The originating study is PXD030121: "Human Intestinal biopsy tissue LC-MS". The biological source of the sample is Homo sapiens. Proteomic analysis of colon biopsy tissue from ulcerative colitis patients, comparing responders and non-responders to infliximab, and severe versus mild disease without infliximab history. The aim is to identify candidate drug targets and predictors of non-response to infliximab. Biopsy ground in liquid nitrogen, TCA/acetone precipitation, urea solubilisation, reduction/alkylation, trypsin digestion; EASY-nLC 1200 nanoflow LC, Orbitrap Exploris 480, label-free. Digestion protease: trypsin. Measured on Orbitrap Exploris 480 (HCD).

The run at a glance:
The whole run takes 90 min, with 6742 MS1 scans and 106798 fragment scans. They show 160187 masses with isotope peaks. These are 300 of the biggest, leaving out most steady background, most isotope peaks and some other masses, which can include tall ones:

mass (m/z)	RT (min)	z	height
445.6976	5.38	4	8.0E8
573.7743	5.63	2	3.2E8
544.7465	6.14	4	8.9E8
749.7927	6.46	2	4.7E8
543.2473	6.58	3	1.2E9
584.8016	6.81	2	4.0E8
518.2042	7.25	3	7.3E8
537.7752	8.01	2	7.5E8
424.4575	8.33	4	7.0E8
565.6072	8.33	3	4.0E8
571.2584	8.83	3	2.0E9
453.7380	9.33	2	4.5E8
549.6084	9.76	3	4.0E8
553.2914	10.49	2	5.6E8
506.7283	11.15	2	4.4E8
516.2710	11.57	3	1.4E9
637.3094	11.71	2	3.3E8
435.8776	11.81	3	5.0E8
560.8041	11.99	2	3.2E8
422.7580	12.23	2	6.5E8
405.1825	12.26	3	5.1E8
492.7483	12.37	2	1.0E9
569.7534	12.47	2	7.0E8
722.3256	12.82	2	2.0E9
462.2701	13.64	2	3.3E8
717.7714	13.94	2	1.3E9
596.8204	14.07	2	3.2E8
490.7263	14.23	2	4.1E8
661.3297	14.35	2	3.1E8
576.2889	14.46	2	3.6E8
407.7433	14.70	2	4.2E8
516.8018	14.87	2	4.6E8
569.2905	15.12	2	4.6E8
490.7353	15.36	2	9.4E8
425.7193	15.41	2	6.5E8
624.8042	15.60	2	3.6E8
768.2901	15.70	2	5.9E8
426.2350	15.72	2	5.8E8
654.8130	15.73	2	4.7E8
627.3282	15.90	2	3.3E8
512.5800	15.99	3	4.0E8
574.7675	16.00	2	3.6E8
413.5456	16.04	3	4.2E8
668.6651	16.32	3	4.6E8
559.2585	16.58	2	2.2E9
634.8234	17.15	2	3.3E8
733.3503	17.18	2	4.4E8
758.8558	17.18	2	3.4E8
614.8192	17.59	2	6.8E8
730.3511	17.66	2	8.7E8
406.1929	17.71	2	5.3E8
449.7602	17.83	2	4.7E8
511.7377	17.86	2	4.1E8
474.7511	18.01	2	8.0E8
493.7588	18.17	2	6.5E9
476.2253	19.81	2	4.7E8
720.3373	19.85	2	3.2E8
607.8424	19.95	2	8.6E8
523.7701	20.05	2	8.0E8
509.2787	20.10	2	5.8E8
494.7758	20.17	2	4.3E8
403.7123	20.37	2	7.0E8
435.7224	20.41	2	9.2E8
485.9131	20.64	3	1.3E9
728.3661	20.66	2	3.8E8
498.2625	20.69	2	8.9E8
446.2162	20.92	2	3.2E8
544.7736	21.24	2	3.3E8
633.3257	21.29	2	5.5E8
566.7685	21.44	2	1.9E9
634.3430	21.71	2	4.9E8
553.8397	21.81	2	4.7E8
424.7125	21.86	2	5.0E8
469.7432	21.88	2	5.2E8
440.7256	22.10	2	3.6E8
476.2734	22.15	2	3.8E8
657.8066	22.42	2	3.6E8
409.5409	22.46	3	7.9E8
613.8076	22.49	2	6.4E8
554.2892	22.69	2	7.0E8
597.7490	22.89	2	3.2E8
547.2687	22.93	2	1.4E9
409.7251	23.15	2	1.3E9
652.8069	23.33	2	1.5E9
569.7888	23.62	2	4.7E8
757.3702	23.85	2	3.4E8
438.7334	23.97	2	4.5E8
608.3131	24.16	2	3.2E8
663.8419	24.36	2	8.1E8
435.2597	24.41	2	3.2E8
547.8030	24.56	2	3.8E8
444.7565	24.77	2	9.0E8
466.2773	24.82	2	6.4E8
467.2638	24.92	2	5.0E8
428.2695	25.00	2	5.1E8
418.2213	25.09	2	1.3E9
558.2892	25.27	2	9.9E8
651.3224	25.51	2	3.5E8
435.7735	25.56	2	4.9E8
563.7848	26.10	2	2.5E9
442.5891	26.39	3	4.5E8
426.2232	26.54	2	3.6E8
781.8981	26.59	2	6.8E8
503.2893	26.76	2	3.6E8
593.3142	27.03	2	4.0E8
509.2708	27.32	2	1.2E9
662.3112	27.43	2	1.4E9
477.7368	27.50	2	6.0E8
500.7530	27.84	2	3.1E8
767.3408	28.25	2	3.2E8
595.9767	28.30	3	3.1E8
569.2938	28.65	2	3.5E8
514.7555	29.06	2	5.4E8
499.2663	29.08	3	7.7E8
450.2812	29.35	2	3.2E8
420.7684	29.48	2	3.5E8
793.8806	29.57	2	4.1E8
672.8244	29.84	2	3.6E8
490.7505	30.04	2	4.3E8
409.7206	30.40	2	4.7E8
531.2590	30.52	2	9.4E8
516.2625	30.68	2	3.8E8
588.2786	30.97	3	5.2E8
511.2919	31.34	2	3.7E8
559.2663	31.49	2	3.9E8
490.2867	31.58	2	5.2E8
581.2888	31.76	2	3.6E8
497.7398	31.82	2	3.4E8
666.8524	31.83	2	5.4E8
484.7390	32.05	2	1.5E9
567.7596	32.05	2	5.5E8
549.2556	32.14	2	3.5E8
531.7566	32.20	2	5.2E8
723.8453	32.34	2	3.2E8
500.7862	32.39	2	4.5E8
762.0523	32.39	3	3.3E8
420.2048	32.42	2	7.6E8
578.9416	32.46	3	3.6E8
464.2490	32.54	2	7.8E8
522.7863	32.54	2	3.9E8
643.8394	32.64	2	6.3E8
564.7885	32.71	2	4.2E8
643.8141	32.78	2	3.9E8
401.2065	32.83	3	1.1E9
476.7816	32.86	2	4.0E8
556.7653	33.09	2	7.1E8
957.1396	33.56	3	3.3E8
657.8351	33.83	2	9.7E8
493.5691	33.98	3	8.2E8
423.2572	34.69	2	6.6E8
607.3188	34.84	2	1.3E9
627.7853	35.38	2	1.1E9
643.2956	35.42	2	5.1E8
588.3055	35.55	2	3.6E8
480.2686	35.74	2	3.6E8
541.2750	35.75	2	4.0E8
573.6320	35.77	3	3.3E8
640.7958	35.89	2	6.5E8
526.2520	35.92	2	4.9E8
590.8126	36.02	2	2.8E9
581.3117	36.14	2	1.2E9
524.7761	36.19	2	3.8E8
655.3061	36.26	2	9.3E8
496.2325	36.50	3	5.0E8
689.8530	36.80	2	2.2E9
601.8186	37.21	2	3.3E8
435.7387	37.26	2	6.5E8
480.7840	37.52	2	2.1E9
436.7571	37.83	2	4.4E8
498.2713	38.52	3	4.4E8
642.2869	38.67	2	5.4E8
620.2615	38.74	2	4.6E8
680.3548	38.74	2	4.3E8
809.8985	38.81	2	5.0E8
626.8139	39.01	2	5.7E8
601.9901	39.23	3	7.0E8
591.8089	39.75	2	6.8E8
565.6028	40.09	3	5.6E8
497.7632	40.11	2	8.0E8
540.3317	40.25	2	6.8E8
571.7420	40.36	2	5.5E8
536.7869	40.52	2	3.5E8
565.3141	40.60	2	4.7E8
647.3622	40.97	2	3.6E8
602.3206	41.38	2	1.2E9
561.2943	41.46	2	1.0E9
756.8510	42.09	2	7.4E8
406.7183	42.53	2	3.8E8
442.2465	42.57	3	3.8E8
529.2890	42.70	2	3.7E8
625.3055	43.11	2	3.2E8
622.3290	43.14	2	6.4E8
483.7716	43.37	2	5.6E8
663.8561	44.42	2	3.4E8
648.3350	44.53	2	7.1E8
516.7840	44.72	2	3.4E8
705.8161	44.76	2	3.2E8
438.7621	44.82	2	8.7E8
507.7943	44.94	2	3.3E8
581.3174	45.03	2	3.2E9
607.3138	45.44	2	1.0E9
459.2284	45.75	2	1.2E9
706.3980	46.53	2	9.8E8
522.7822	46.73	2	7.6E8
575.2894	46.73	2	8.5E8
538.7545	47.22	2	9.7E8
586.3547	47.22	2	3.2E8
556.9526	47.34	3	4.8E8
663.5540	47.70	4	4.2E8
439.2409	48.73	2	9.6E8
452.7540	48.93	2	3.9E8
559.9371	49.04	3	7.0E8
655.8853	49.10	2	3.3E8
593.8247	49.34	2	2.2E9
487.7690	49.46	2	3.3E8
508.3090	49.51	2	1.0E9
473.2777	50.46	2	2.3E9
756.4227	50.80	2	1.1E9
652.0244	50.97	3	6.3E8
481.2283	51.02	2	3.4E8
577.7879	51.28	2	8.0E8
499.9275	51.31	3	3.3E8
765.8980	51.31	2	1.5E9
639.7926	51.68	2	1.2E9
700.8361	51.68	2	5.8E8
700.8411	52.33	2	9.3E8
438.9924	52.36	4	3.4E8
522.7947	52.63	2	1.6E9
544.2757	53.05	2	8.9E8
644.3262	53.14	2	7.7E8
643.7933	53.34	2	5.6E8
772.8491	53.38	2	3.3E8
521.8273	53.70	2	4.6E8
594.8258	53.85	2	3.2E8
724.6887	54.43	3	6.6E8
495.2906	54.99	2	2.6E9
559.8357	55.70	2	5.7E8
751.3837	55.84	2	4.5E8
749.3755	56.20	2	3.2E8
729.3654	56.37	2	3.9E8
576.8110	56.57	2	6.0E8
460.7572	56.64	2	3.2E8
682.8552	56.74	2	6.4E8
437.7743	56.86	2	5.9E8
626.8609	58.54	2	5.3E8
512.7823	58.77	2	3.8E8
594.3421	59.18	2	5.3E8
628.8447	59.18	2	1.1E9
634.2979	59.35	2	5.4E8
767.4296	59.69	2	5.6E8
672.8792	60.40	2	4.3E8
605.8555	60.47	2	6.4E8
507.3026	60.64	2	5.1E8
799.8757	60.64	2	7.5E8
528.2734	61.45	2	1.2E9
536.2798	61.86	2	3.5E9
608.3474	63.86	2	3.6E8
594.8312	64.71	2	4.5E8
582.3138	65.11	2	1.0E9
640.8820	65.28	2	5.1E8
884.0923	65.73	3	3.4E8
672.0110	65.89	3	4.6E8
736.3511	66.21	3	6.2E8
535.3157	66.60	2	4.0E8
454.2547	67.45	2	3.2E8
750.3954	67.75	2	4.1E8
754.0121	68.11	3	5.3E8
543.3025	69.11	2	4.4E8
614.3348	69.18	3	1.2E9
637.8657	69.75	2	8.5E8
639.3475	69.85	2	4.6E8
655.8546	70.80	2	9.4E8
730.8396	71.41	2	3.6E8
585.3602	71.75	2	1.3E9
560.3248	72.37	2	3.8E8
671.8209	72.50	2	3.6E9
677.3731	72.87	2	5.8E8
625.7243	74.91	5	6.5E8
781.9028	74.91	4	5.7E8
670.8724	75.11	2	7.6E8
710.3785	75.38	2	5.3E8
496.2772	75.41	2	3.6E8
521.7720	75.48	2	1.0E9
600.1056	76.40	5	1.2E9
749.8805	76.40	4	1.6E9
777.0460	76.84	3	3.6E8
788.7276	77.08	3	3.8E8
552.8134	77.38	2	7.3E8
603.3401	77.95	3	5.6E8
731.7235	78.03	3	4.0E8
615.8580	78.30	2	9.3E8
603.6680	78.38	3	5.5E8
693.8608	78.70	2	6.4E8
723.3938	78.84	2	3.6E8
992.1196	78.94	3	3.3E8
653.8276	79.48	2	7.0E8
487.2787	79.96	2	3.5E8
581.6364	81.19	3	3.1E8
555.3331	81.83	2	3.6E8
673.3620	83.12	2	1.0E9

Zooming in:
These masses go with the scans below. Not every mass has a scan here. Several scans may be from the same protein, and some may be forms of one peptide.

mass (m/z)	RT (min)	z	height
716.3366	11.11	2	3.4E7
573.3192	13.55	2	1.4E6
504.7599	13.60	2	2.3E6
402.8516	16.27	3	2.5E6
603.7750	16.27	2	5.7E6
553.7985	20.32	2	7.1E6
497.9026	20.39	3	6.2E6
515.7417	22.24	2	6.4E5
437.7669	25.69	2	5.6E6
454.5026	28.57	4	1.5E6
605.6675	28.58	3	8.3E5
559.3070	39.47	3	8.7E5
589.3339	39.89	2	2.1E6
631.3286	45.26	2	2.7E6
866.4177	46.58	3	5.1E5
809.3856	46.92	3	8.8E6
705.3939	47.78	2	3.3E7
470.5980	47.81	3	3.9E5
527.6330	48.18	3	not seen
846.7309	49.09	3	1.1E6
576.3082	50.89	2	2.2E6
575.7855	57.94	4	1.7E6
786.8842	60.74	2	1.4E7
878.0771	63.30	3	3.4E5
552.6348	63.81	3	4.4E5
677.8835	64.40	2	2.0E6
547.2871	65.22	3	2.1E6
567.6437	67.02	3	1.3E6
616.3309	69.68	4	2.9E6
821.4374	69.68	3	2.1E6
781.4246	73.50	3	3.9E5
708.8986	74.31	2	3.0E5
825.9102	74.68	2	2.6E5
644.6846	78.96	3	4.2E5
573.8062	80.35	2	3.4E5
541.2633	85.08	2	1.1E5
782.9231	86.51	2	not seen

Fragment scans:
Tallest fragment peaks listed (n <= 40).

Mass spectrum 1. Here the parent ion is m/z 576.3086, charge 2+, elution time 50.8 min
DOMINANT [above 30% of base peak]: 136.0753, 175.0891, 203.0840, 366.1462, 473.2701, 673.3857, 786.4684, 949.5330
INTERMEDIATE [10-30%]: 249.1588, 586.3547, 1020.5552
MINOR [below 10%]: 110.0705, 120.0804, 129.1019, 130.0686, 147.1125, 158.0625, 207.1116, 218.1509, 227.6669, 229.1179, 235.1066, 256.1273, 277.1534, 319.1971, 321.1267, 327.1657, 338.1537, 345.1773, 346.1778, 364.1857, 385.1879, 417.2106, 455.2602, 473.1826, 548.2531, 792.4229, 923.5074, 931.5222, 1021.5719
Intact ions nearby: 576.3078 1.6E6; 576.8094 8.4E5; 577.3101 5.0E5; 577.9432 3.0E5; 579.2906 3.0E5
Call: MAYLSIPGTAK (prob. 0.99)
Protein: Calcium-activated chloride channel regulator 4 (CLCA4, Q14CN2)
Fragment ions: y1-H2O (129.10), imm. Y (136.08), y1 (147.11), a2 (175.09), b2 (203.08), int(AY-CO) (207.11), y2 (218.15), int(AY) (235.11), int(YL-CO) (249.16), int(PGT) (256.13), int(YL) (277.15), y3 (319.20), int(PGTA) (327.17), a3 (338.15), int(YLS-H2O) (346.18), int(YLS) (364.19), b3 (366.15), y5-H2O (455.26), y5 (473.27), b5-H2O (548.25), y6 (586.35), y7 (673.39), y8 (786.47), y9-H2O (931.52), y9 (949.53)

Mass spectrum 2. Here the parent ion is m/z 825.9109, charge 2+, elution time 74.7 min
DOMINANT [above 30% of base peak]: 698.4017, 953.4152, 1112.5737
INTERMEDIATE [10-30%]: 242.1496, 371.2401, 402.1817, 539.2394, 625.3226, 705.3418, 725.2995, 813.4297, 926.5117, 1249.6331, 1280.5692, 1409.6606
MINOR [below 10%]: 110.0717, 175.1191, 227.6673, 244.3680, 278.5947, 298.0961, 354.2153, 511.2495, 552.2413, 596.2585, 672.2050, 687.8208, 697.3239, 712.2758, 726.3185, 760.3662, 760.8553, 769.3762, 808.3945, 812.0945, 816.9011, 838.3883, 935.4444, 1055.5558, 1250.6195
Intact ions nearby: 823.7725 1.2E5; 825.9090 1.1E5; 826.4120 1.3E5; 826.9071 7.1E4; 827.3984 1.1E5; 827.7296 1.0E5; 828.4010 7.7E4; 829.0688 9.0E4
Call: LQC(+57.02)HGELDPMVPVR (prob. 0.99)
Protein: Acyl-protein thioesterase 2 (LYPLA2, O95372)
Fragment ions: imm. H (110.07), y1 (175.12), b2 (242.15), int(C(+57.02)H) (298.10), y3-NH3 (354.22), y3 (371.24), b3 (402.18), b4 (539.24), b5 (596.26), y11^2+ (625.32), y6 (698.40), y12^2+ (705.34), b6 (725.30), y13-H2O^2+ (760.37), y13-NH3^2+ (760.86), y7 (813.43), precursor-H2O^2+ (816.90), b7 (838.39), y8 (926.51), b8 (953.42), y9 (1055.56), y10 (1112.57), y11 (1249.63), b11 (1280.57), y12 (1409.66)

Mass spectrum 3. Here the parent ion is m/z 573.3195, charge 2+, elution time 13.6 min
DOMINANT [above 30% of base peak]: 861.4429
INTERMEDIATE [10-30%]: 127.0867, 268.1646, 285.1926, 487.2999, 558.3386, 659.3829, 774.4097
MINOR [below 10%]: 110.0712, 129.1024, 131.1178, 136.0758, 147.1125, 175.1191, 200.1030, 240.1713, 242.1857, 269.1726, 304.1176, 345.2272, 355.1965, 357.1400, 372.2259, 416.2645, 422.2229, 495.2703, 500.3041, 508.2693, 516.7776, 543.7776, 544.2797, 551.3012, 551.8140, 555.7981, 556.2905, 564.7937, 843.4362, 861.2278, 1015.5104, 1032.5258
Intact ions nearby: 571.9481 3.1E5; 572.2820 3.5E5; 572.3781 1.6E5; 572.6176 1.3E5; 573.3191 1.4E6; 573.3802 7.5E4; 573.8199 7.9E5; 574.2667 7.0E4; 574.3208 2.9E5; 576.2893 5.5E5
Call: LK(+43.01)SDTAAAAVR (prob. 0.90)
Protein: Ubiquitin-like modifier-activating enzyme 1 (UBA1, P22314)
Fragment ions: y1 (175.12), b2-NH3 (268.16), b2 (285.19), y3 (345.23), b3-NH3 (355.20), b3 (372.23), y4 (416.26), y9-H2O^2+ (422.22), y5 (487.30), y10-NH3^2+ (508.27), y10^2+ (516.78), y6 (558.34), y7 (659.38), y8 (774.41), y9-H2O (843.44), y9 (861.44), y10-NH3 (1015.51)

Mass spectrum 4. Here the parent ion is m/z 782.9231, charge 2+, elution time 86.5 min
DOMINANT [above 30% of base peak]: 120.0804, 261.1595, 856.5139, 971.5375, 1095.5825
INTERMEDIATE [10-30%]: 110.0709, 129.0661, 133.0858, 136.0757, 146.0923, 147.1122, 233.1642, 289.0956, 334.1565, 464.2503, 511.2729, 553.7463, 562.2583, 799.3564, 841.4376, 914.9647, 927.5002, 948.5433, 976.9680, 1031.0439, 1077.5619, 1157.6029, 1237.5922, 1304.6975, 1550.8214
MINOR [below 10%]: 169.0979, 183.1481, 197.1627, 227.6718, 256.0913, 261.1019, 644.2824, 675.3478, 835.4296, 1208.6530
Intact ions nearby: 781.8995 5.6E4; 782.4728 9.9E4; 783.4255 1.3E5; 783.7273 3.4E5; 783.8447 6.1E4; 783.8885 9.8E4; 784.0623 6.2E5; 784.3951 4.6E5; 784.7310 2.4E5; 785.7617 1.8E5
Call: FLFWDPSLLEAVK (prob. 0.90)
Protein: Phospholipid-transporting ATPase ID (ATP8B2, P98198)
Fragment ions: imm. F (120.08), y1 (147.11), a2 (233.16), b2 (261.16), y8 (856.51), y9 (971.54), y10 (1157.60), y11 (1304.70)

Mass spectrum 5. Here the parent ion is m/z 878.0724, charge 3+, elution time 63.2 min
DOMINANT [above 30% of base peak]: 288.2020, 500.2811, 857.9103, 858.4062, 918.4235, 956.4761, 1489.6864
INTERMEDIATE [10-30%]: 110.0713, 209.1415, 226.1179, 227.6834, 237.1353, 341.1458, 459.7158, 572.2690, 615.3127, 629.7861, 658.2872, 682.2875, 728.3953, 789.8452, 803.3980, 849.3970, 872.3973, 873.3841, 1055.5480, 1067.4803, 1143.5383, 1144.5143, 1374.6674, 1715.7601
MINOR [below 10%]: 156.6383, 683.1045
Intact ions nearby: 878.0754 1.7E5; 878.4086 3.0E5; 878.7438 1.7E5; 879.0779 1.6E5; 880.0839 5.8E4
Call: HVSHVGWDPQN(+0.98)GFDVNNLDPDLR (prob. 0.99)
Protein: Actin nucleation-promoting factor WAS (WAS, P42768)
Fragment ions: imm. H (110.07), a2 (209.14), int(PQ) (226.12), b2 (237.14), y2 (288.20), int(DPQ) (341.15), b8^2+ (459.72), y4 (500.28), b10^2+ (572.27), y5 (615.31), b11^2+ (629.79), b12^2+ (658.29), y6 (728.40), b7 (803.40), y15-NH3^2+ (849.40), y15^2+ (857.91), y15^2+ M+1 (858.41), precursor-NH3^3+ (872.40), b8 (918.42), y8 (956.48), y9 (1055.55), b10 (1143.54), y12 (1374.67), y13 (1489.69)

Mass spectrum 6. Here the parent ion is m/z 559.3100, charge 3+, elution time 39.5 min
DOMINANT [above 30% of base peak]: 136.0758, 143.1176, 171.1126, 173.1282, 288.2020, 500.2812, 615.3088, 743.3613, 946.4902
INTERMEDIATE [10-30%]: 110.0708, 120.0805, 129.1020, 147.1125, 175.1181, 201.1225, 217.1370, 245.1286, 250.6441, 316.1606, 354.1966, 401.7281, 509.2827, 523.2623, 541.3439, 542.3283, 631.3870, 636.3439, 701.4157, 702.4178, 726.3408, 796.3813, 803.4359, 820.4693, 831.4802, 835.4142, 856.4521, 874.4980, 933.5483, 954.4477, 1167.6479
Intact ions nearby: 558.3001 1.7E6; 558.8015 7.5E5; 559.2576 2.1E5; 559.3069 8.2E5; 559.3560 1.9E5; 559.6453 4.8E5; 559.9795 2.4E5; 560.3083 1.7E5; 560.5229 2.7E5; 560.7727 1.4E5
Call: TVK(+43.01)HPTLLQDPDLR (prob. 0.85)
Protein: Sorting nexin-2 (SNX2, O60749)
Fragment ions: imm. H (110.07), a2 (173.13), y1 (175.12), b2 (201.12), y4^2+ (250.64), y2 (288.20), b6^2+ (354.20), b7-H2O^2+ (401.73), y4 (500.28), b4 (509.28), y5 (615.31), y6-NH3 (726.34), y6 (743.36), b7-NH3 (803.44), b7 (820.47), y7 (856.45), b8 (933.55)

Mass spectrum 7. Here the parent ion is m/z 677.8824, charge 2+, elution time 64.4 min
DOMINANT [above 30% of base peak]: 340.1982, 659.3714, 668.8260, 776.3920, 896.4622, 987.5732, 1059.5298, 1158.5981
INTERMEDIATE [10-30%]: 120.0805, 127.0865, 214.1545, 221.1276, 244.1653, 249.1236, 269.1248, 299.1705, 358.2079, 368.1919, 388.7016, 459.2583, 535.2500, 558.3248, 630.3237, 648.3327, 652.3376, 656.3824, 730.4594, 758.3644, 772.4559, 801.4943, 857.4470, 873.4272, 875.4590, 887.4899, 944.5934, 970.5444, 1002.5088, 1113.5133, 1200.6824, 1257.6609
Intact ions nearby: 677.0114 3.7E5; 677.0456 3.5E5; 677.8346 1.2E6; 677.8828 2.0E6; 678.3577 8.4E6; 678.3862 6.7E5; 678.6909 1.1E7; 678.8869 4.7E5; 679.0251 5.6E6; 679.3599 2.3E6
Call: GPGGVWAAK(+43.01)LISR (prob. 0.35)
Protein: Serum amyloid A-4 protein (SAA4, P35542), if the peptide is right
Fragment ions: a2 (127.09), b4 (269.12), a5 (340.20), y3-NH3 (358.21), b5 (368.19), y6 (730.46), y7 (801.49), y8-NH3 (970.54), y8 (987.57), y11 (1200.68)

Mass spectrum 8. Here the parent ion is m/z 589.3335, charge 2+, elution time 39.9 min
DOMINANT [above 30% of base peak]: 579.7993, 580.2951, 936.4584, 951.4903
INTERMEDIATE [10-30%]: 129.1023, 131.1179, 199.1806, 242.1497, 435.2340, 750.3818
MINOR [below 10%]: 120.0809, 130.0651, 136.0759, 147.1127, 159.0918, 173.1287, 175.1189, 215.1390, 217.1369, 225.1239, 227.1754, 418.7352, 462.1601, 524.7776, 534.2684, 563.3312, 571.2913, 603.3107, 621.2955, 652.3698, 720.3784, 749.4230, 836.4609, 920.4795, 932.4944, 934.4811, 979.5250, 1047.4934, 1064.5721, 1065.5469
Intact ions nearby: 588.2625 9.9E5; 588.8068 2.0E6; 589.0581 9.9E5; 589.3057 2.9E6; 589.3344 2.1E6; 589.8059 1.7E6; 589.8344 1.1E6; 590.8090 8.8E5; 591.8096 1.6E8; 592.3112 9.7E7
Call: ILGNQGSFLTK (prob. 0.90)
Protein: T-cell surface glycoprotein CD4 (CD4, P01730)
Fragment ions: imm. F (120.08), y1-H2O (129.10), y1 (147.11), a2 (199.18), b2 (227.18), y6 (652.37), y9 (951.49), y10 (1064.57)

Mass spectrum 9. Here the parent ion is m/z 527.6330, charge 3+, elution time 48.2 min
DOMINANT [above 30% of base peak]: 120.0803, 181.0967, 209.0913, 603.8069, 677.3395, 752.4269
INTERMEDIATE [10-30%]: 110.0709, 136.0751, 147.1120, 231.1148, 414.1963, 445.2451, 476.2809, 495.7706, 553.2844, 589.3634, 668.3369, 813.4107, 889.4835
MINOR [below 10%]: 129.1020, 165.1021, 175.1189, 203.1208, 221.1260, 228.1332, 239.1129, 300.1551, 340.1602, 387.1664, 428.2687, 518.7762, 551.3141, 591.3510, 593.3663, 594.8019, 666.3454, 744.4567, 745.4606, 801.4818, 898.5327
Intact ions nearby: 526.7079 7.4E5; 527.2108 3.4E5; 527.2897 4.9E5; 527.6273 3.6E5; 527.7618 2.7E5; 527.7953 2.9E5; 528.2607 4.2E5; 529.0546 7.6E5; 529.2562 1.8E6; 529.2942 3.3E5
Call: MVIPNQPPLTATK(+43.01)K (prob. 0.40)
Protein: Lipoma-preferred partner (LPP, Q93052), if the peptide is right
Fragment ions: y1-H2O (129.10), y1 (147.11), a2 (203.12), b2 (231.11), y5 (591.35), y7 (801.48), y8 (898.53)

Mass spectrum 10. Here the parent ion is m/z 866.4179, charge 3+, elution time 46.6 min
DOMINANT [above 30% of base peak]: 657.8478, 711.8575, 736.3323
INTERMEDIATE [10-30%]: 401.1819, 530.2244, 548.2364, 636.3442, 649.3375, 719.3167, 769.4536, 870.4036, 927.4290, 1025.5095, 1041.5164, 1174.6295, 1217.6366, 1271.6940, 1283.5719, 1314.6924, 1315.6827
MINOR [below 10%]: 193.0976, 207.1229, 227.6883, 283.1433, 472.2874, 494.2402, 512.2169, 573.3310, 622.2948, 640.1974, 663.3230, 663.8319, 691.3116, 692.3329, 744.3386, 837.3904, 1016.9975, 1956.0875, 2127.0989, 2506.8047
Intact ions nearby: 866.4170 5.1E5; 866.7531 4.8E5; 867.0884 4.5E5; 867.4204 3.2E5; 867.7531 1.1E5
Call: EPGYTPPGAGNQNPPGMYPVTGPK(+43.01)K (prob. 0.30); else EPGYTPPGAGNQNPPGMYPVTGPKK(+43.01) (prob. 0.05)
The doubt is over which residue is modified.
Protein: Lipoma-preferred partner (LPP, Q93052), if the peptide is right
Fragment ions (top candidate): y4 (472.29), int(PPGAGN) (494.24), b5-H2O (530.22), b5 (548.24), y5 (573.33), y12-NH3^2+ (649.34), y12^2+ (657.85), y7 (769.45), b9 (870.40), b10 (927.43), y20-NH3^2+ (1017.00), y20^2+ (1025.51), y11 (1217.64), b13 (1283.57), y12 (1314.69)

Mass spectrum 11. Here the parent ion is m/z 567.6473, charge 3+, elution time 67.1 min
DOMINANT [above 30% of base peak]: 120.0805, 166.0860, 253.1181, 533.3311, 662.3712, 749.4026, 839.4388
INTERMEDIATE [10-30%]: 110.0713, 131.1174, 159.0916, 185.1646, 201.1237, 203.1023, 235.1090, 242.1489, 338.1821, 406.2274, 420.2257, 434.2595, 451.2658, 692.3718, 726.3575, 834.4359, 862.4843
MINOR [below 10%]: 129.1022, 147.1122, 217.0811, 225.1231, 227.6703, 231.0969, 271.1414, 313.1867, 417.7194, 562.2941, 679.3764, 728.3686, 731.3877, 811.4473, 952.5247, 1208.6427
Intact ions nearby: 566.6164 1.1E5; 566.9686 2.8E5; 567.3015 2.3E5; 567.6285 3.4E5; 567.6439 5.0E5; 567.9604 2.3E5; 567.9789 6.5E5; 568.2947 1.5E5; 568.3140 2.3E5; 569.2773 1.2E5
Call: ISHLPSGFLSEVSSLK (prob. 0.99)
Protein: Toll-like receptor 8 (TLR8, Q9NR97)
Fragment ions: imm. H (110.07), imm. F (120.08), y1-H2O (129.10), y1 (147.11), b2 (201.12), int(SE) (217.08), b3 (338.18), b8^2+ (420.23), y4 (434.26), b4 (451.27), y5 (533.33), y6 (662.37), b7 (692.37), y7-H2O (731.39), y7 (749.40), a8 (811.45), b8 (839.44), y8 (862.48), b9 (952.52)

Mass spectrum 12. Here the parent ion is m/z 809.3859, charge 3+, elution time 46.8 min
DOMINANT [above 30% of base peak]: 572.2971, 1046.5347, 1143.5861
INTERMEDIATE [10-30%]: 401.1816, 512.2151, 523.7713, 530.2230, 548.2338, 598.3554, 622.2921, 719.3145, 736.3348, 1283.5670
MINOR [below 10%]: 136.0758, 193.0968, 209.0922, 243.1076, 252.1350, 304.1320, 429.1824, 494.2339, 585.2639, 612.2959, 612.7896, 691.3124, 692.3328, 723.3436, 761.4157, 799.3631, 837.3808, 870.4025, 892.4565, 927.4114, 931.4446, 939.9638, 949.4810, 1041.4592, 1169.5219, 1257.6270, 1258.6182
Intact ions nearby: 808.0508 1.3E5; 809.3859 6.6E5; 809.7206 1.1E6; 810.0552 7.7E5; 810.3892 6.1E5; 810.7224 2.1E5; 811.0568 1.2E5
Call: EPGYTPPGAGNQNPPGMYPVTGPK (prob. 0.99)
Protein: Lipoma-preferred partner (LPP, Q93052)
Fragment ions: imm. Y (136.08), b2-H2O (209.09), int(NQ) (243.11), int(PPG) (252.14), b4-H2O (429.18), int(PPGAGN) (494.23), y10^2+ (523.77), b5-H2O (530.22), b5 (548.23), y11^2+ (572.30), y6 (598.36), y7 (761.42), b8 (799.36), b9 (870.40), y8 (892.46), b10 (927.41), y19-NH3^2+ (931.44), y19^2+ (939.96), y9 (949.48), b11 (1041.46), y10 (1046.53), y11 (1143.59), b12 (1169.52), y12 (1257.63), b13 (1283.57)

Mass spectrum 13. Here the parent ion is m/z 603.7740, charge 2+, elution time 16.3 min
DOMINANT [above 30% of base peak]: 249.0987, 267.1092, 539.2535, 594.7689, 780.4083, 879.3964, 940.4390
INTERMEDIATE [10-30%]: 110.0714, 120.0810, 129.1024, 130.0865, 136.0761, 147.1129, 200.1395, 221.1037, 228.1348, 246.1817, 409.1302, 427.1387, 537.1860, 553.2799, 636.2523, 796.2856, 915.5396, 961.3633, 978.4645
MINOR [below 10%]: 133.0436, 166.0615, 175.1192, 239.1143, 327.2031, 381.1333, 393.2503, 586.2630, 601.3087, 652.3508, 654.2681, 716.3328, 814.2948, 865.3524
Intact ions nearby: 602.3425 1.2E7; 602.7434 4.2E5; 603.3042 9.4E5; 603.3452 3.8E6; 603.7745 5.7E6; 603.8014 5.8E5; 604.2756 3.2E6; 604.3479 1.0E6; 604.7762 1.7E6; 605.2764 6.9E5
Call: EHC(+57.02)GAVC(+57.02)FVK (prob. 0.99)
Protein: Actin nucleation-promoting factor WAS (WAS, P42768)
Fragment ions: imm. H (110.07), imm. F (120.08), y1-H2O (129.10), y1-NH3 (130.09), imm. C(cam) (133.04), y1 (147.11), int(GAV) (228.13), a2 (239.11), y2 (246.18), b2-H2O (249.10), b2 (267.11), y3 (393.25), b3-H2O (409.13), b3 (427.14), b5-H2O (537.19), y9^2+ (539.25), y4 (553.28), precursor-H2O^2+ (594.77), b6-H2O (636.25), y5 (652.35), b6 (654.27), y7 (780.41), b7-H2O (796.29), b7 (814.29), y8 (940.44), b8 (961.36)

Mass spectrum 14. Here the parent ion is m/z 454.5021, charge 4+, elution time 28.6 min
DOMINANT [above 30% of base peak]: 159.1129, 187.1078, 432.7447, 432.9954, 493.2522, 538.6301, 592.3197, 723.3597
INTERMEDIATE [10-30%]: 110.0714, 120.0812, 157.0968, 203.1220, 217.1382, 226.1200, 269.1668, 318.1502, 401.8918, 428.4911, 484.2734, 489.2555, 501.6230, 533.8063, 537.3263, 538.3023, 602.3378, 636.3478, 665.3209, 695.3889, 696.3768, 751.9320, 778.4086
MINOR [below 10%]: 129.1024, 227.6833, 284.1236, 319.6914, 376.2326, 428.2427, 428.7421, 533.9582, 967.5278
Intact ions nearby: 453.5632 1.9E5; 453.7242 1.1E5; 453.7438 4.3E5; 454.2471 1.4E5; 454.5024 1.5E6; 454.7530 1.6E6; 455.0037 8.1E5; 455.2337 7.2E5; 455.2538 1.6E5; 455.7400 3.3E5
Call: SPQLSVHVTDLTHRPK (prob. 0.99)
Protein: Myeloid cell surface antigen CD33 (CD33, P20138)
Fragment ions: imm. H (110.07), y1-H2O (129.10), a2 (157.10), y4^2+ (269.17), y5^2+ (319.69), y6^2+ (376.23), y10^3+ (401.89), y15^4+ (432.74), y15^4+ M+1 (433.00), y8^2+ (484.27), y13^3+ (501.62), y9^2+ (533.81), y4 (537.33), y10^2+ (602.34), y12^2+ (695.39), y13^2+ (751.93), y8 (967.53)

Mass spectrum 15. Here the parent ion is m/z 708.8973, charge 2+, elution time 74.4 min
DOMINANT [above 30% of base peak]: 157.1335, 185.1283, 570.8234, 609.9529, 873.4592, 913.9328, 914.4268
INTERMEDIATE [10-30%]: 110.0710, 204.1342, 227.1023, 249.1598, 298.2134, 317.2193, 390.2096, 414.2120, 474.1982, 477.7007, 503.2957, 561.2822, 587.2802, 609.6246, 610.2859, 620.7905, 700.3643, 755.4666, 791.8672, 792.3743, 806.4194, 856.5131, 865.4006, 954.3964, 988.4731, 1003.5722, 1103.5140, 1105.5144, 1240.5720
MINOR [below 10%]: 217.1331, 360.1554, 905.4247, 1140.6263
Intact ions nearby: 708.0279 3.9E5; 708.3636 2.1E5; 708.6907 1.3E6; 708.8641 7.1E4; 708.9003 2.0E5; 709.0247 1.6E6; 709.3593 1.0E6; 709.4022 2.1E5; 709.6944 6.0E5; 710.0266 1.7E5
Call: YIHFTPDLLLGK (prob. 0.99)
Protein: Calcium-activated chloride channel regulator 4 (CLCA4, Q14CN2)
Fragment ions: imm. H (110.07), y2 (204.13), a2 (249.16), y3 (317.22), b3 (414.21), b4 (561.28), y10^2+ (570.82), y7 (755.47), y8 (856.51), y9 (1003.57)

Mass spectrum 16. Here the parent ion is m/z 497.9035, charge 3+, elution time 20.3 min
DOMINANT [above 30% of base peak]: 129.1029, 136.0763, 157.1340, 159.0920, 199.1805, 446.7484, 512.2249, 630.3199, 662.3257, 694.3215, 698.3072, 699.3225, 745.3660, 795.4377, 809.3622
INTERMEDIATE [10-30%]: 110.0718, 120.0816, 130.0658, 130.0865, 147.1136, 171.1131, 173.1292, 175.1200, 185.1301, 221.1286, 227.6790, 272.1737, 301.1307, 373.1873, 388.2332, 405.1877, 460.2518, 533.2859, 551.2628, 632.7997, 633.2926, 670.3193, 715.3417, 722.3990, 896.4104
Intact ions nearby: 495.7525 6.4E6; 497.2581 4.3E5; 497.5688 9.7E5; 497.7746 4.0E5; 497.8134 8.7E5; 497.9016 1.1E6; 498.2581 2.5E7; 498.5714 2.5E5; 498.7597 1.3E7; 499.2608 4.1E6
Call: unidentified

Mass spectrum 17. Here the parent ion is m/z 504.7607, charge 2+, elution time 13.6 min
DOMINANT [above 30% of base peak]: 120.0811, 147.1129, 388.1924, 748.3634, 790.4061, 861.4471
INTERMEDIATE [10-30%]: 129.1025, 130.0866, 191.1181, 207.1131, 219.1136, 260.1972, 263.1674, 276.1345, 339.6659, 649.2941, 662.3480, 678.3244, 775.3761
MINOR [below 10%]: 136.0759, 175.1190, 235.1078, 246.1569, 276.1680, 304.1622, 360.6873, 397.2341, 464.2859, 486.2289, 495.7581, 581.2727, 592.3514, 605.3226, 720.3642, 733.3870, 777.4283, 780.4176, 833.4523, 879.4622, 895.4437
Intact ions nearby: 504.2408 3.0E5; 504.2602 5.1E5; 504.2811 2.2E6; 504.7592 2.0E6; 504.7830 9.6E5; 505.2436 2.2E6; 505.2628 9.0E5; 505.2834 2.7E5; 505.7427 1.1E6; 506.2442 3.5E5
Call: FAGAGVTTER (prob. 0.99)
Protein: Myeloid cell surface antigen CD33 (CD33, P20138)
Fragment ions: imm. F (120.08), y1 (175.12), a2 (191.12), b2 (219.11), b3 (276.13), y2 (304.16), precursor-H2O^2+ (495.76), y5 (605.32), y6 (662.35), y7 (733.39), y8 (790.41), y9 (861.45)

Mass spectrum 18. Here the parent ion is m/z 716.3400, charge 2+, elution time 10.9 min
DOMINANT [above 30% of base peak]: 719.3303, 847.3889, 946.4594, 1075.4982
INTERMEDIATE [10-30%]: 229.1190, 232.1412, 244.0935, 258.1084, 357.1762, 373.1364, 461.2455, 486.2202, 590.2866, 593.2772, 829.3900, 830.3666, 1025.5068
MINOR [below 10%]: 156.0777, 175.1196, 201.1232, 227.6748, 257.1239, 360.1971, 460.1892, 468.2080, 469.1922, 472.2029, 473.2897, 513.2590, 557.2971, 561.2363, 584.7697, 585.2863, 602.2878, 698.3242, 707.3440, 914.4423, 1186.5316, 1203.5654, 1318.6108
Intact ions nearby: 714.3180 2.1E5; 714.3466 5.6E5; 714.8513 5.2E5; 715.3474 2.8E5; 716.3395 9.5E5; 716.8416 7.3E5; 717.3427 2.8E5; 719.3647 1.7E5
Call: LDQEVQEETQGR (prob. 0.99)
Protein: Myeloid cell surface antigen CD33 (CD33, P20138)
Fragment ions: y1 (175.12), a2 (201.12), b2 (229.12), y2 (232.14), int(DQ) (244.09), int(QE) (258.11), b3 (357.18), y3 (360.20), int(DQE) (373.14), y4 (461.25), b4-H2O (468.21), b4-NH3 (469.19), int(DQEV) (472.20), b4 (486.22), b5 (585.29), y5 (590.29), y10-H2O^2+ (593.28), y10^2+ (602.29), precursor-H2O^2+ (707.34), y6 (719.33), y7-H2O (829.39), y7-NH3 (830.37), y7 (847.39), y8 (946.46), y9 (1075.50), y10-NH3 (1186.53), y10 (1203.57), y11 (1318.61)

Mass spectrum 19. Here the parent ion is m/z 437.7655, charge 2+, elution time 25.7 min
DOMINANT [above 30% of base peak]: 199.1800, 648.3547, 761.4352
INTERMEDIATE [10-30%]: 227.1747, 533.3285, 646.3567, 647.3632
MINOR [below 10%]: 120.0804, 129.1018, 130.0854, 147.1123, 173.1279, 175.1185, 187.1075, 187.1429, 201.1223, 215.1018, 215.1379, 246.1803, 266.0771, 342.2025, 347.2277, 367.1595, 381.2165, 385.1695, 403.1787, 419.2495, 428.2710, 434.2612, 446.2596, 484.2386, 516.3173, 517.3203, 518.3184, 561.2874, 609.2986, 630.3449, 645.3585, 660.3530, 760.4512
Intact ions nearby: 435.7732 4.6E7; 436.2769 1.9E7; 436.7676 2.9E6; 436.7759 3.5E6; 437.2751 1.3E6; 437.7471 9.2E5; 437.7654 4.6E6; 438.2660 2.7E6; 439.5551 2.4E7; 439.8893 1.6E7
Call: IIDVSTVK (prob. 0.99)
Protein: Oligoribonuclease, mitochondrial (REXO2, Q9Y3B8)
Fragment ions: y1-H2O (129.10), y1-NH3 (130.09), y1 (147.11), int(TV-CO) (173.13), int(VS) (187.11), a2 (199.18), int(TV) (201.12), int(DV) (215.10), b2 (227.17), y2 (246.18), b3 (342.20), y3 (347.23), int(DVST) (403.18), y4 (434.26), y5 (533.33), y6-H2O (630.34), y6 (648.35), y7 (761.44)

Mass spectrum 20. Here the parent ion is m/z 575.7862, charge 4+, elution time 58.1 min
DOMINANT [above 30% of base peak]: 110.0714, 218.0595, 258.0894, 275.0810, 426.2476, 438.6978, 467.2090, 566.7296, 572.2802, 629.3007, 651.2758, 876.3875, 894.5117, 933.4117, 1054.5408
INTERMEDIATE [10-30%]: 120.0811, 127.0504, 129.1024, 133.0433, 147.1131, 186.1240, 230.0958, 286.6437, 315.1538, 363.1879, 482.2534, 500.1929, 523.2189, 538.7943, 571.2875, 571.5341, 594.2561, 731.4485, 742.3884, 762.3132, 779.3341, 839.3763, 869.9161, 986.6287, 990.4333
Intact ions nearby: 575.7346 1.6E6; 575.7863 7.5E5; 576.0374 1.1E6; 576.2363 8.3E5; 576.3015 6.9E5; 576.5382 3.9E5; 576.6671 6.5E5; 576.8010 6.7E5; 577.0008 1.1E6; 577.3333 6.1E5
Call: C(+39.99)EDRPVVFTHLLTADHGPPR (prob. 0.35)
Protein: UPF0598 protein C8orf82 (C8orf82, Q6P1X6), if the peptide is right
Fragment ions: imm. H (110.07), imm. F (120.08), y4 (426.25), y9^2+ (482.25), y10^2+ (538.79), precursor-H2O^4+ (571.29), precursor-NH3^4+ (571.53), b7 (839.38)

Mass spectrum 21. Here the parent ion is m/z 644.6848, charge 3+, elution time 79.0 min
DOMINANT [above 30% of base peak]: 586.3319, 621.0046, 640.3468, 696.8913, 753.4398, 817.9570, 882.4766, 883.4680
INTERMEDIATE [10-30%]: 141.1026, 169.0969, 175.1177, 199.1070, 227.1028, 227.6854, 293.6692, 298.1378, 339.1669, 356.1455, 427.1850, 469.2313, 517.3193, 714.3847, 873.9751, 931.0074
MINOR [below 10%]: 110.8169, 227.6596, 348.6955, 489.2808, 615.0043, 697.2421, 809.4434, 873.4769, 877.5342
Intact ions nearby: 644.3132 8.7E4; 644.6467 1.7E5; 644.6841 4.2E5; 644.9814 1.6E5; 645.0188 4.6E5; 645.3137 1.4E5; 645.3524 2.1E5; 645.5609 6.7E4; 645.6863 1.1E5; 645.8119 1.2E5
Call: APEEIIMDRPFLFVVR (prob. 0.99)
Protein: Plasminogen activator inhibitor 1 (SERPINE1, P05121)
Fragment ions: a2 (141.10), b2 (169.10), y1 (175.12), int(PE-CO) (199.11), int(PE) (227.10), b3 (298.14), int(PEE) (356.15), b4 (427.19), int(PEEI) (469.23), y8^2+ (517.32), y15^3+ (621.00), y10^2+ (640.35), y11^2+ (696.89), y12^2+ (753.44), y13-NH3^2+ (809.44), y13^2+ (817.96), y14-H2O^2+ (873.48), y14-NH3^2+ (873.98), y7 (877.53), y14^2+ (882.48), y15^2+ (931.01)

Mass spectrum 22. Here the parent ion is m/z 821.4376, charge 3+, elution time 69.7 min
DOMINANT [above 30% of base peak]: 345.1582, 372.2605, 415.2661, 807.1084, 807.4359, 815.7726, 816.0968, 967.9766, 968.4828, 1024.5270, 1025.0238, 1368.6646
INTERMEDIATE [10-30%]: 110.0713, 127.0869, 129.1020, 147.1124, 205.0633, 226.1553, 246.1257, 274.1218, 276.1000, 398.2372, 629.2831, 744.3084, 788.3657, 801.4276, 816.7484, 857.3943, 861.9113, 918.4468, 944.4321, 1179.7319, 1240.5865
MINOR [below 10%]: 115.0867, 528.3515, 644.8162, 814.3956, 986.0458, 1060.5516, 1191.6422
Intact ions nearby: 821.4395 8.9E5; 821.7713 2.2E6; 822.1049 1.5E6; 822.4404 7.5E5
Call: C(+57.02)LAFHDISPQAPTHFLVIPK(+43.01)K (prob. 0.90)
Protein: Adenosine 5'-monophosphoramidase HINT1 (HINT1, P49773)
Fragment ions: imm. H (110.07), y1-H2O (129.10), y1 (147.11), a2 (246.13), b2 (274.12), b3 (345.16), y3-NH3 (398.24), y3 (415.27), y4 (528.35), b5 (629.28), b6 (744.31), b14^2+ (788.37), precursor-NH3^3+ (815.77), b7 (857.39), b15^2+ (861.91), b16^2+ (918.45), b8 (944.43), b17^2+ (967.98), b17^2+ M+1 (968.48), y17^2+ (986.05), b18^2+ (1024.53), b18^2+ M+1 (1025.02), b11 (1240.59)

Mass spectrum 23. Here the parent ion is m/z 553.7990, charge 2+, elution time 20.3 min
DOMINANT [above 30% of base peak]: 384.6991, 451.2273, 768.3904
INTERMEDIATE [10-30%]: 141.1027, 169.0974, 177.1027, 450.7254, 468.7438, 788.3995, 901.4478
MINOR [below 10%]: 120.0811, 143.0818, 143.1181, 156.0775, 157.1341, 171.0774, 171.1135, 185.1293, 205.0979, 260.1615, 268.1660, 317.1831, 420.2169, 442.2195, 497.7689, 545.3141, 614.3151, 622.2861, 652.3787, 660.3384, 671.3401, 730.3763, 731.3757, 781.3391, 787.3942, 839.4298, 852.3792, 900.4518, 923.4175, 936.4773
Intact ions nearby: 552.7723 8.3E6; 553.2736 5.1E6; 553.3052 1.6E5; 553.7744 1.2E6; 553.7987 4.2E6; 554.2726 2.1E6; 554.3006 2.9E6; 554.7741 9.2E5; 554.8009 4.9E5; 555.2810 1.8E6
Call: GLPAPGPSPADK (prob. 0.90)
Protein: Actin nucleation-promoting factor WAS (WAS, P42768)
Fragment ions: a2 (143.12), b2 (171.11), b3 (268.17), y8^2+ (384.70), y9^2+ (420.22), y10^2+ (468.74), y6 (614.32), y7 (671.34), y8 (768.39), y9 (839.43), y10 (936.48)

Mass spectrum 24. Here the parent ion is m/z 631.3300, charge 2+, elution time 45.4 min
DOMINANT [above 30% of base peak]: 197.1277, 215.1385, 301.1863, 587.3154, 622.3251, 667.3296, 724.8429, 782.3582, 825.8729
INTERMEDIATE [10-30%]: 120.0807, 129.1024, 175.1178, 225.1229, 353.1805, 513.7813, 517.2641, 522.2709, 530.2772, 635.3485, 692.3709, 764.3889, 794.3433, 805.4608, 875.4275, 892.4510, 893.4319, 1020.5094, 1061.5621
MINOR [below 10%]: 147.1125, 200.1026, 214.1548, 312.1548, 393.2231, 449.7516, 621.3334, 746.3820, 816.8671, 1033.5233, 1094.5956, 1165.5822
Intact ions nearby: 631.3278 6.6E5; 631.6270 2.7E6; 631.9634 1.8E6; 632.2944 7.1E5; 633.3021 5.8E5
Call: QLQQELEAFR (prob. 0.99)
Protein: Tyrosine-protein phosphatase non-receptor type 23 (PTPN23, Q9H3S7)
Fragment ions: imm. F (120.08), y1 (175.12), a2 (214.15), b2-NH3 (225.12), b3-NH3 (353.18), y3 (393.22), y4 (522.27), precursor-H2O^2+ (622.33), y5 (635.35), y6-H2O (746.38), y6 (764.39), y7-NH3 (875.43), y7 (892.45), y8 (1020.51)

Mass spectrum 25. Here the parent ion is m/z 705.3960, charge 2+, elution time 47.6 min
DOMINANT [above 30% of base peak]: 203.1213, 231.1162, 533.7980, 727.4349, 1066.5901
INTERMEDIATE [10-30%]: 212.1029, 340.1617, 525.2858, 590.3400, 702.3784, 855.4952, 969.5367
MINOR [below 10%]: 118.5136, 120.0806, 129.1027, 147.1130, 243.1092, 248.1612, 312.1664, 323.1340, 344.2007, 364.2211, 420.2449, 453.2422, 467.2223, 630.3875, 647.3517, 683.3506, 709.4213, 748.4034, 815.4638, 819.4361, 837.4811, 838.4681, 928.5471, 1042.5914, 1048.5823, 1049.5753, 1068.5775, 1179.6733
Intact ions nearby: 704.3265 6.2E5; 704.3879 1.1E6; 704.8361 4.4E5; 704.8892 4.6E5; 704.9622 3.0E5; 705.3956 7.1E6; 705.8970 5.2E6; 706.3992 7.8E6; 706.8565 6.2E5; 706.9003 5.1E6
Call: MVIPNQPPLTATK (prob. 0.99)
Protein: Lipoma-preferred partner (LPP, Q93052)
Fragment ions: y1-H2O (129.10), y1 (147.11), a2 (203.12), int(PN) (212.10), b2 (231.12), int(NQ) (243.11), y2 (248.16), int(PNQ) (340.16), b3 (344.20), y7^2+ (364.22), y4 (420.24), int(IPNQ) (453.24), y10-NH3^2+ (525.29), y10^2+ (533.80), y11^2+ (590.34), y6 (630.39), int(PNQPPL) (647.35), b6 (683.35), y7-H2O (709.42), y7 (727.43), y8-H2O (837.48), y8-NH3 (838.47), y8 (855.50), y9 (969.54), y10-H2O (1048.58), y10 (1066.59), y11 (1179.67)

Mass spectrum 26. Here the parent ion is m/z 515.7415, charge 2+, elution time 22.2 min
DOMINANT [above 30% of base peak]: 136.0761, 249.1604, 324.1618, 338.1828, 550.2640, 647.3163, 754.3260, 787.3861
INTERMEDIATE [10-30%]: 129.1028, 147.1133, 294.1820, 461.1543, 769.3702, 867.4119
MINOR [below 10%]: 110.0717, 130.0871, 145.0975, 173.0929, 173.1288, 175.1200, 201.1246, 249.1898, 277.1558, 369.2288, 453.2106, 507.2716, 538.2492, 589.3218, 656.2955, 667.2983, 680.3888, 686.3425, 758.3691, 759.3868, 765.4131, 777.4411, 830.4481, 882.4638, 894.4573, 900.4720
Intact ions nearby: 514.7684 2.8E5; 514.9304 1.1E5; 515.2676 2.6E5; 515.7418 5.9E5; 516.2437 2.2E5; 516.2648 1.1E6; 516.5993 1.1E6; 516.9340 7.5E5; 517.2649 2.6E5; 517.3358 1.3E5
Call: YISEEDFK (prob. 0.99)
Protein: Toll-like receptor 8 (TLR8, Q9NR97)
Fragment ions: y1-H2O (129.10), y1-NH3 (130.09), imm. Y (136.08), y1 (147.11), int(IS-CO) (173.13), int(IS) (201.12), a2 (249.16), b2 (277.16), y2 (294.18), int(SEED) (461.15), y4 (538.25), y5 (667.30), y6 (754.33), y7 (867.41)
Another precursor seems to contribute: LGEKEETIPPDYR, 3+, precursor 516.26. Ions: y1 (175.12), y2 (338.18), y3 (453.21), y4 (550.26), y5 (647.32), b6 (686.34), b7 (787.39), b8 (900.47)

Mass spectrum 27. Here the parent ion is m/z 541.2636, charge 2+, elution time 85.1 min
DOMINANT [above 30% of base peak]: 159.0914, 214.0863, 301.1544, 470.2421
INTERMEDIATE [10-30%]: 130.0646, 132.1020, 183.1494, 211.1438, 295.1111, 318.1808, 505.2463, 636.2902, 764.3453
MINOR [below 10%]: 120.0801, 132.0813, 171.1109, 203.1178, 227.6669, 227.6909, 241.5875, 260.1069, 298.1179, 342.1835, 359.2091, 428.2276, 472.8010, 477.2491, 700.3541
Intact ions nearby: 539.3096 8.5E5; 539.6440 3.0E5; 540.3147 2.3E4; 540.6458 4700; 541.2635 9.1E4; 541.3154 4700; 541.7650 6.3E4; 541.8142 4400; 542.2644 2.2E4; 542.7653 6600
Call: FM(+15.99)PIMQWL (prob. 0.95)
Protein: Ubiquitin-like modifier-activating enzyme 1 (UBA1, P22314)
Fragment ions: imm. F (120.08), y1 (132.10), imm. W (159.09), int(PI-CO) (183.15), int(PI) (211.14), int(MQ) (260.11), b2 (295.11), y2 (318.18), int(PIM) (342.18), y3-H2O (428.23), int(PIMQ) (470.24), a4 (477.25), b4 (505.25), b5 (636.29), b6 (764.35)

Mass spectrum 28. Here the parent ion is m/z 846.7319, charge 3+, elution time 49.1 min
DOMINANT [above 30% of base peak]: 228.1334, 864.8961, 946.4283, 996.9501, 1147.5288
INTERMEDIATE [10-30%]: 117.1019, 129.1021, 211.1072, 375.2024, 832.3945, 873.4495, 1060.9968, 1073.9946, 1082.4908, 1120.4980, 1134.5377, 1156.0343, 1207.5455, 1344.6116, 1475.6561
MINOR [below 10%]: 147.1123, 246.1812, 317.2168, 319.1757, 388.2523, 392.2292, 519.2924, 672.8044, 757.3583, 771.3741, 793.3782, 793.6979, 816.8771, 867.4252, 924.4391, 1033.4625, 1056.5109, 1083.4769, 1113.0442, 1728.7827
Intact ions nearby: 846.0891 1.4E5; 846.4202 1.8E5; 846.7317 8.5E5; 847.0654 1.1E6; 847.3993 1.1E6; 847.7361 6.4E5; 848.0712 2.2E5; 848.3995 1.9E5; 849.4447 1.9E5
Call: VQFK(+43.01)TYPGVMHSSC(+57.02)PQEMAAVK (prob. 0.90)
Protein: Acyl-protein thioesterase 2 (LYPLA2, O95372)
Fragment ions: y1-H2O (129.10), y1 (147.11), b2-NH3 (211.11), b2 (228.13), y2 (246.18), y3 (317.22), int(FK(+43.01)) (319.18), b3 (375.20), y4 (388.25), y5 (519.29), y12^2+ (672.80), b6-NH3 (793.38), y16^2+ (864.90), y8 (873.45), y17^2+ (946.43), y18^2+ (996.95), y19-NH3^2+ (1073.99), y19^2+ (1082.49), y10 (1120.50), y20-NH3^2+ (1147.53), y20^2+ (1156.03), y11 (1207.55), y12 (1344.61), y13 (1475.66), y16 (1728.78)

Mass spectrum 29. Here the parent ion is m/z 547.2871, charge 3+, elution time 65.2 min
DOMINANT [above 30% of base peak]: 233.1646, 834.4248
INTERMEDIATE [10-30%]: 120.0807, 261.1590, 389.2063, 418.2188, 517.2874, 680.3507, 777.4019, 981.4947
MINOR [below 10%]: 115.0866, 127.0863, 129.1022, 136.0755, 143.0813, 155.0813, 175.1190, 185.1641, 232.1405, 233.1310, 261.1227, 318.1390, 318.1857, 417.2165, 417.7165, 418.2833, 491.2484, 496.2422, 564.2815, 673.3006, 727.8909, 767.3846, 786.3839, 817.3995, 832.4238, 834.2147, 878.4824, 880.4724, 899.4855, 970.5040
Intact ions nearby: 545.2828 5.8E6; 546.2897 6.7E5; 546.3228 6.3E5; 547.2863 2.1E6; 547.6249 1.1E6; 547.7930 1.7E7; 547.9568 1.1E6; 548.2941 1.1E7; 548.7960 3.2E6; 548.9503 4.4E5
Call: AAENIK(+43.01)ALIEHEMK (prob. 0.30); else (+43.01)-AAENIKALIEHEMK (prob. 0.10)
The doubt is over which residue is modified.
Protein: Acyl-protein thioesterase 2 (LYPLA2, O95372), if the peptide is right
Fragment ions (top candidate): a2 (115.09), y1-H2O (129.10), b2 (143.08), y2-NH3 (261.12), y5 (673.30), y6 (786.38), y8 (970.50)

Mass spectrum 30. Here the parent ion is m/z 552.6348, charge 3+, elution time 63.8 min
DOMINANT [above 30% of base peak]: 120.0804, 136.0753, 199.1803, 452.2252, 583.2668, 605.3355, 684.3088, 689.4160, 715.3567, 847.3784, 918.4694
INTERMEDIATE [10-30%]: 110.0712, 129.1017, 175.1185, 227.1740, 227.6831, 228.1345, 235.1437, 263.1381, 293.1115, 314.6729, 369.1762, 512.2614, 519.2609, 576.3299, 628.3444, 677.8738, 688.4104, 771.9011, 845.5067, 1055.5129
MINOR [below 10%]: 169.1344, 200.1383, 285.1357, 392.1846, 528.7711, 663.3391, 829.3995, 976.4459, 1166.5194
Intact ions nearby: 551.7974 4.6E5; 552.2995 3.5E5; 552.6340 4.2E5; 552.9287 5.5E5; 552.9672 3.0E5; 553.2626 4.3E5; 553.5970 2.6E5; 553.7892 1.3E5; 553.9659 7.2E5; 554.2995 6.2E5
Call: LLNIFHPTDPVAYR (prob. 0.90)
Protein: Phospholipase DDHD1 (DDHD1, Q8NEL9)
Fragment ions: imm. H (110.07), imm. F (120.08), imm. Y (136.08), y1 (175.12), a2 (199.18), int(LN-CO) (200.14), b2 (227.17), int(LN) (228.13), y3-NH3 (392.18), int(NIFH) (512.26), y9-H2O^2+ (519.26), y5 (605.34), y12^2+ (715.36), y13^2+ (771.90), y8 (918.47), y9 (1055.51)

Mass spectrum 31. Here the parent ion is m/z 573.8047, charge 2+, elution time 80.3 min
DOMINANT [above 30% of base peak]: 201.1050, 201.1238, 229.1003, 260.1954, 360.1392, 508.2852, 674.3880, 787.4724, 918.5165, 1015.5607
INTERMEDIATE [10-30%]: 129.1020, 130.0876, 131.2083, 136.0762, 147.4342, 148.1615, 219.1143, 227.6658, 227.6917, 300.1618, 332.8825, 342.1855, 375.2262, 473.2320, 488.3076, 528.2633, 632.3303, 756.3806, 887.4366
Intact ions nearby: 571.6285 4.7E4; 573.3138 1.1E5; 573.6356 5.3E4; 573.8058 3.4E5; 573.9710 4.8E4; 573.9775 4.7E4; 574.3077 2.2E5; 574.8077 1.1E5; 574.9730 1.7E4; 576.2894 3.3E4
Call: MPMIWLDLK (prob. 0.99)
Protein: Tyrosine-protein phosphatase non-receptor type 23 (PTPN23, Q9H3S7)
Fragment ions: y1-H2O (129.10), y1-NH3 (130.09), a2 (201.11), b2 (229.10), y2 (260.20), int(PMI) (342.19), b3 (360.14), y3 (375.23), b4 (473.23), y4 (488.31), y8^2+ (508.29), int(PMIW) (528.26), y5 (674.39), y6 (787.47), y7 (918.52), y8 (1015.56)

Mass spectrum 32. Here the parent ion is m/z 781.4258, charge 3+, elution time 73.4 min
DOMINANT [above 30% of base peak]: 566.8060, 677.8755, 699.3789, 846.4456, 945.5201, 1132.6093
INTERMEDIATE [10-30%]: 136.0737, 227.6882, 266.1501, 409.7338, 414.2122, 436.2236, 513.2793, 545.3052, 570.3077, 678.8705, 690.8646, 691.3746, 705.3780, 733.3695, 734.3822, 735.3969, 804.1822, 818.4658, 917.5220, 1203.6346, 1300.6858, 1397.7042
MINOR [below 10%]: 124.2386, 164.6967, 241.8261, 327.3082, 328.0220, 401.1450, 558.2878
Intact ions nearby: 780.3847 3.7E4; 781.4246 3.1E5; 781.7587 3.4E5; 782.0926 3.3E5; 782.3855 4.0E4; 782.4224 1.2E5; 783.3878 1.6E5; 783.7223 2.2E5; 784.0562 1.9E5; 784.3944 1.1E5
Call: YLHVGYIVPPAPEK(+43.01)SIVGMTK (prob. 0.90)
Protein: Sorting nexin-2 (SNX2, O60749)
Fragment ions: imm. Y (136.07), int(PPA) (266.15), b3 (414.21), y4 (436.22), b4 (513.28), y10-NH3^2+ (558.29), y10^2+ (566.81), b5 (570.31), y13-NH3^2+ (690.86), y13^2+ (699.38), b6 (733.37), y7 (735.40), b7 (846.45), a8 (917.52), b8 (945.52), y10 (1132.61), y11 (1203.63), y12 (1300.69)

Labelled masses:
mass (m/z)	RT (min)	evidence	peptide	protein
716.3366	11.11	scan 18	LDQEVQEETQGR	CD33
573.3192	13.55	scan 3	LK(+43.01)SDTAAAAVR	UBA1
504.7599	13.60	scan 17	FAGAGVTTER	CD33
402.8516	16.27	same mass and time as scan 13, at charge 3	EHC(+57.02)GAVC(+57.02)FVK	WAS
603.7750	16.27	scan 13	EHC(+57.02)GAVC(+57.02)FVK	WAS
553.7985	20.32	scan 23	GLPAPGPSPADK	WAS
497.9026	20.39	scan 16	unknown	-
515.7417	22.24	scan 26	YISEEDFK	TLR8
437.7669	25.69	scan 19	IIDVSTVK	REXO2
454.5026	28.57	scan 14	SPQLSVHVTDLTHRPK	CD33
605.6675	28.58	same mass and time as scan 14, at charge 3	SPQLSVHVTDLTHRPK	CD33
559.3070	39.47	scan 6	TVK(+43.01)HPTLLQDPDLR	SNX2
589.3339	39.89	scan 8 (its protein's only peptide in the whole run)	ILGNQGSFLTK	CD4 (rests on one peptide)
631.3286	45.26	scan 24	QLQQELEAFR	PTPN23
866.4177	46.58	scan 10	EPGYTPPGAGNQNPPGMYPVTGPK(+43.01)K (only a guess)	LPP, if the peptide is right
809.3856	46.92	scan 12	EPGYTPPGAGNQNPPGMYPVTGPK	LPP
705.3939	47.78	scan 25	MVIPNQPPLTATK	LPP
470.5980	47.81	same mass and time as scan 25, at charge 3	MVIPNQPPLTATK	LPP
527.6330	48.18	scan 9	MVIPNQPPLTATK(+43.01)K (only a guess)	LPP, if the peptide is right
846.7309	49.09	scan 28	VQFK(+43.01)TYPGVMHSSC(+57.02)PQEMAAVK	LYPLA2
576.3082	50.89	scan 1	MAYLSIPGTAK	CLCA4
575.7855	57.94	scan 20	C(+39.99)EDRPVVFTHLLTADHGPPR (only a guess)	C8orf82, if the peptide is right
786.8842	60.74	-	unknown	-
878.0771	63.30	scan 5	HVSHVGWDPQN(+0.98)GFDVNNLDPDLR	WAS
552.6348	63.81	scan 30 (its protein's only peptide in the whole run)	LLNIFHPTDPVAYR	DDHD1 (rests on one peptide)
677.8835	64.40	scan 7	GPGGVWAAK(+43.01)LISR (only a guess)	SAA4, if the peptide is right
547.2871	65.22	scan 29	AAENIK(+43.01)ALIEHEMK (only a guess)	LYPLA2, if the peptide is right
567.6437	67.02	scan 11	ISHLPSGFLSEVSSLK	TLR8
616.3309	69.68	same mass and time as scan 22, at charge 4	C(+57.02)LAFHDISPQAPTHFLVIPK(+43.01)K	HINT1
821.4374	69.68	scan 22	C(+57.02)LAFHDISPQAPTHFLVIPK(+43.01)K	HINT1
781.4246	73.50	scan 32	YLHVGYIVPPAPEK(+43.01)SIVGMTK	SNX2
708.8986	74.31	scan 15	YIHFTPDLLLGK	CLCA4
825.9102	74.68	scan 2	LQC(+57.02)HGELDPMVPVR	LYPLA2
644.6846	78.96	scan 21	APEEIIMDRPFLFVVR	SERPINE1
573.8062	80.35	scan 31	MPMIWLDLK	PTPN23
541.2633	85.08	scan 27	FM(+15.99)PIMQWL	UBA1
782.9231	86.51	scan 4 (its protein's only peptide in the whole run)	FLFWDPSLLEAVK	ATP8B2 (rests on one peptide)

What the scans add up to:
- Scans 1 and 15: 2 peptides of Calcium-activated chloride channel regulator 4 (CLCA4, Q14CN2). These scans cover residues 130-141 and 551-561 of its 919 residues.
- Scans 2 and 28: 2 peptides of Acyl-protein thioesterase 2 (LYPLA2, O95372). These scans cover residues 169-182 and 200-221 of its 231 residues. Scan 29 may belong here too.
- Scans 3 and 27: 2 peptides of Ubiquitin-like modifier-activating enzyme 1 (UBA1, P22314). These scans cover residues 417-424 and 527-537 of its 1058 residues.
- Scans 5, 13 and 23: 3 peptides of Actin nucleation-promoting factor WAS (WAS, P42768). These scans cover residues 67-76, 214-225 and 246-268 of its 502 residues.
- Scans 6 and 32: 2 peptides of Sorting nexin-2 (SNX2, O60749). These scans cover residues 198-218 and 246-259 of its 519 residues.
- Scans 11 and 26: 2 peptides of Toll-like receptor 8 (TLR8, Q9NR97). These scans cover residues 236-243 and 724-739 of its 1041 residues.
- Scans 12 and 25: 2 peptides of Lipoma-preferred partner (LPP, Q93052). These scans cover residues 164-176 and 329-352 of its 612 residues. Scans 9 and 10 may belong here too.
- Scans 14, 17 and 18: 3 peptides of Myeloid cell surface antigen CD33 (CD33, P20138). These scans cover residues 78-89, 131-146 and 216-225 of its 364 residues.
- Scans 24 and 31: 2 peptides of Tyrosine-protein phosphatase non-receptor type 23 (PTPN23, Q9H3S7). These scans cover residues 7-15 and 1173-1182 of its 1636 residues.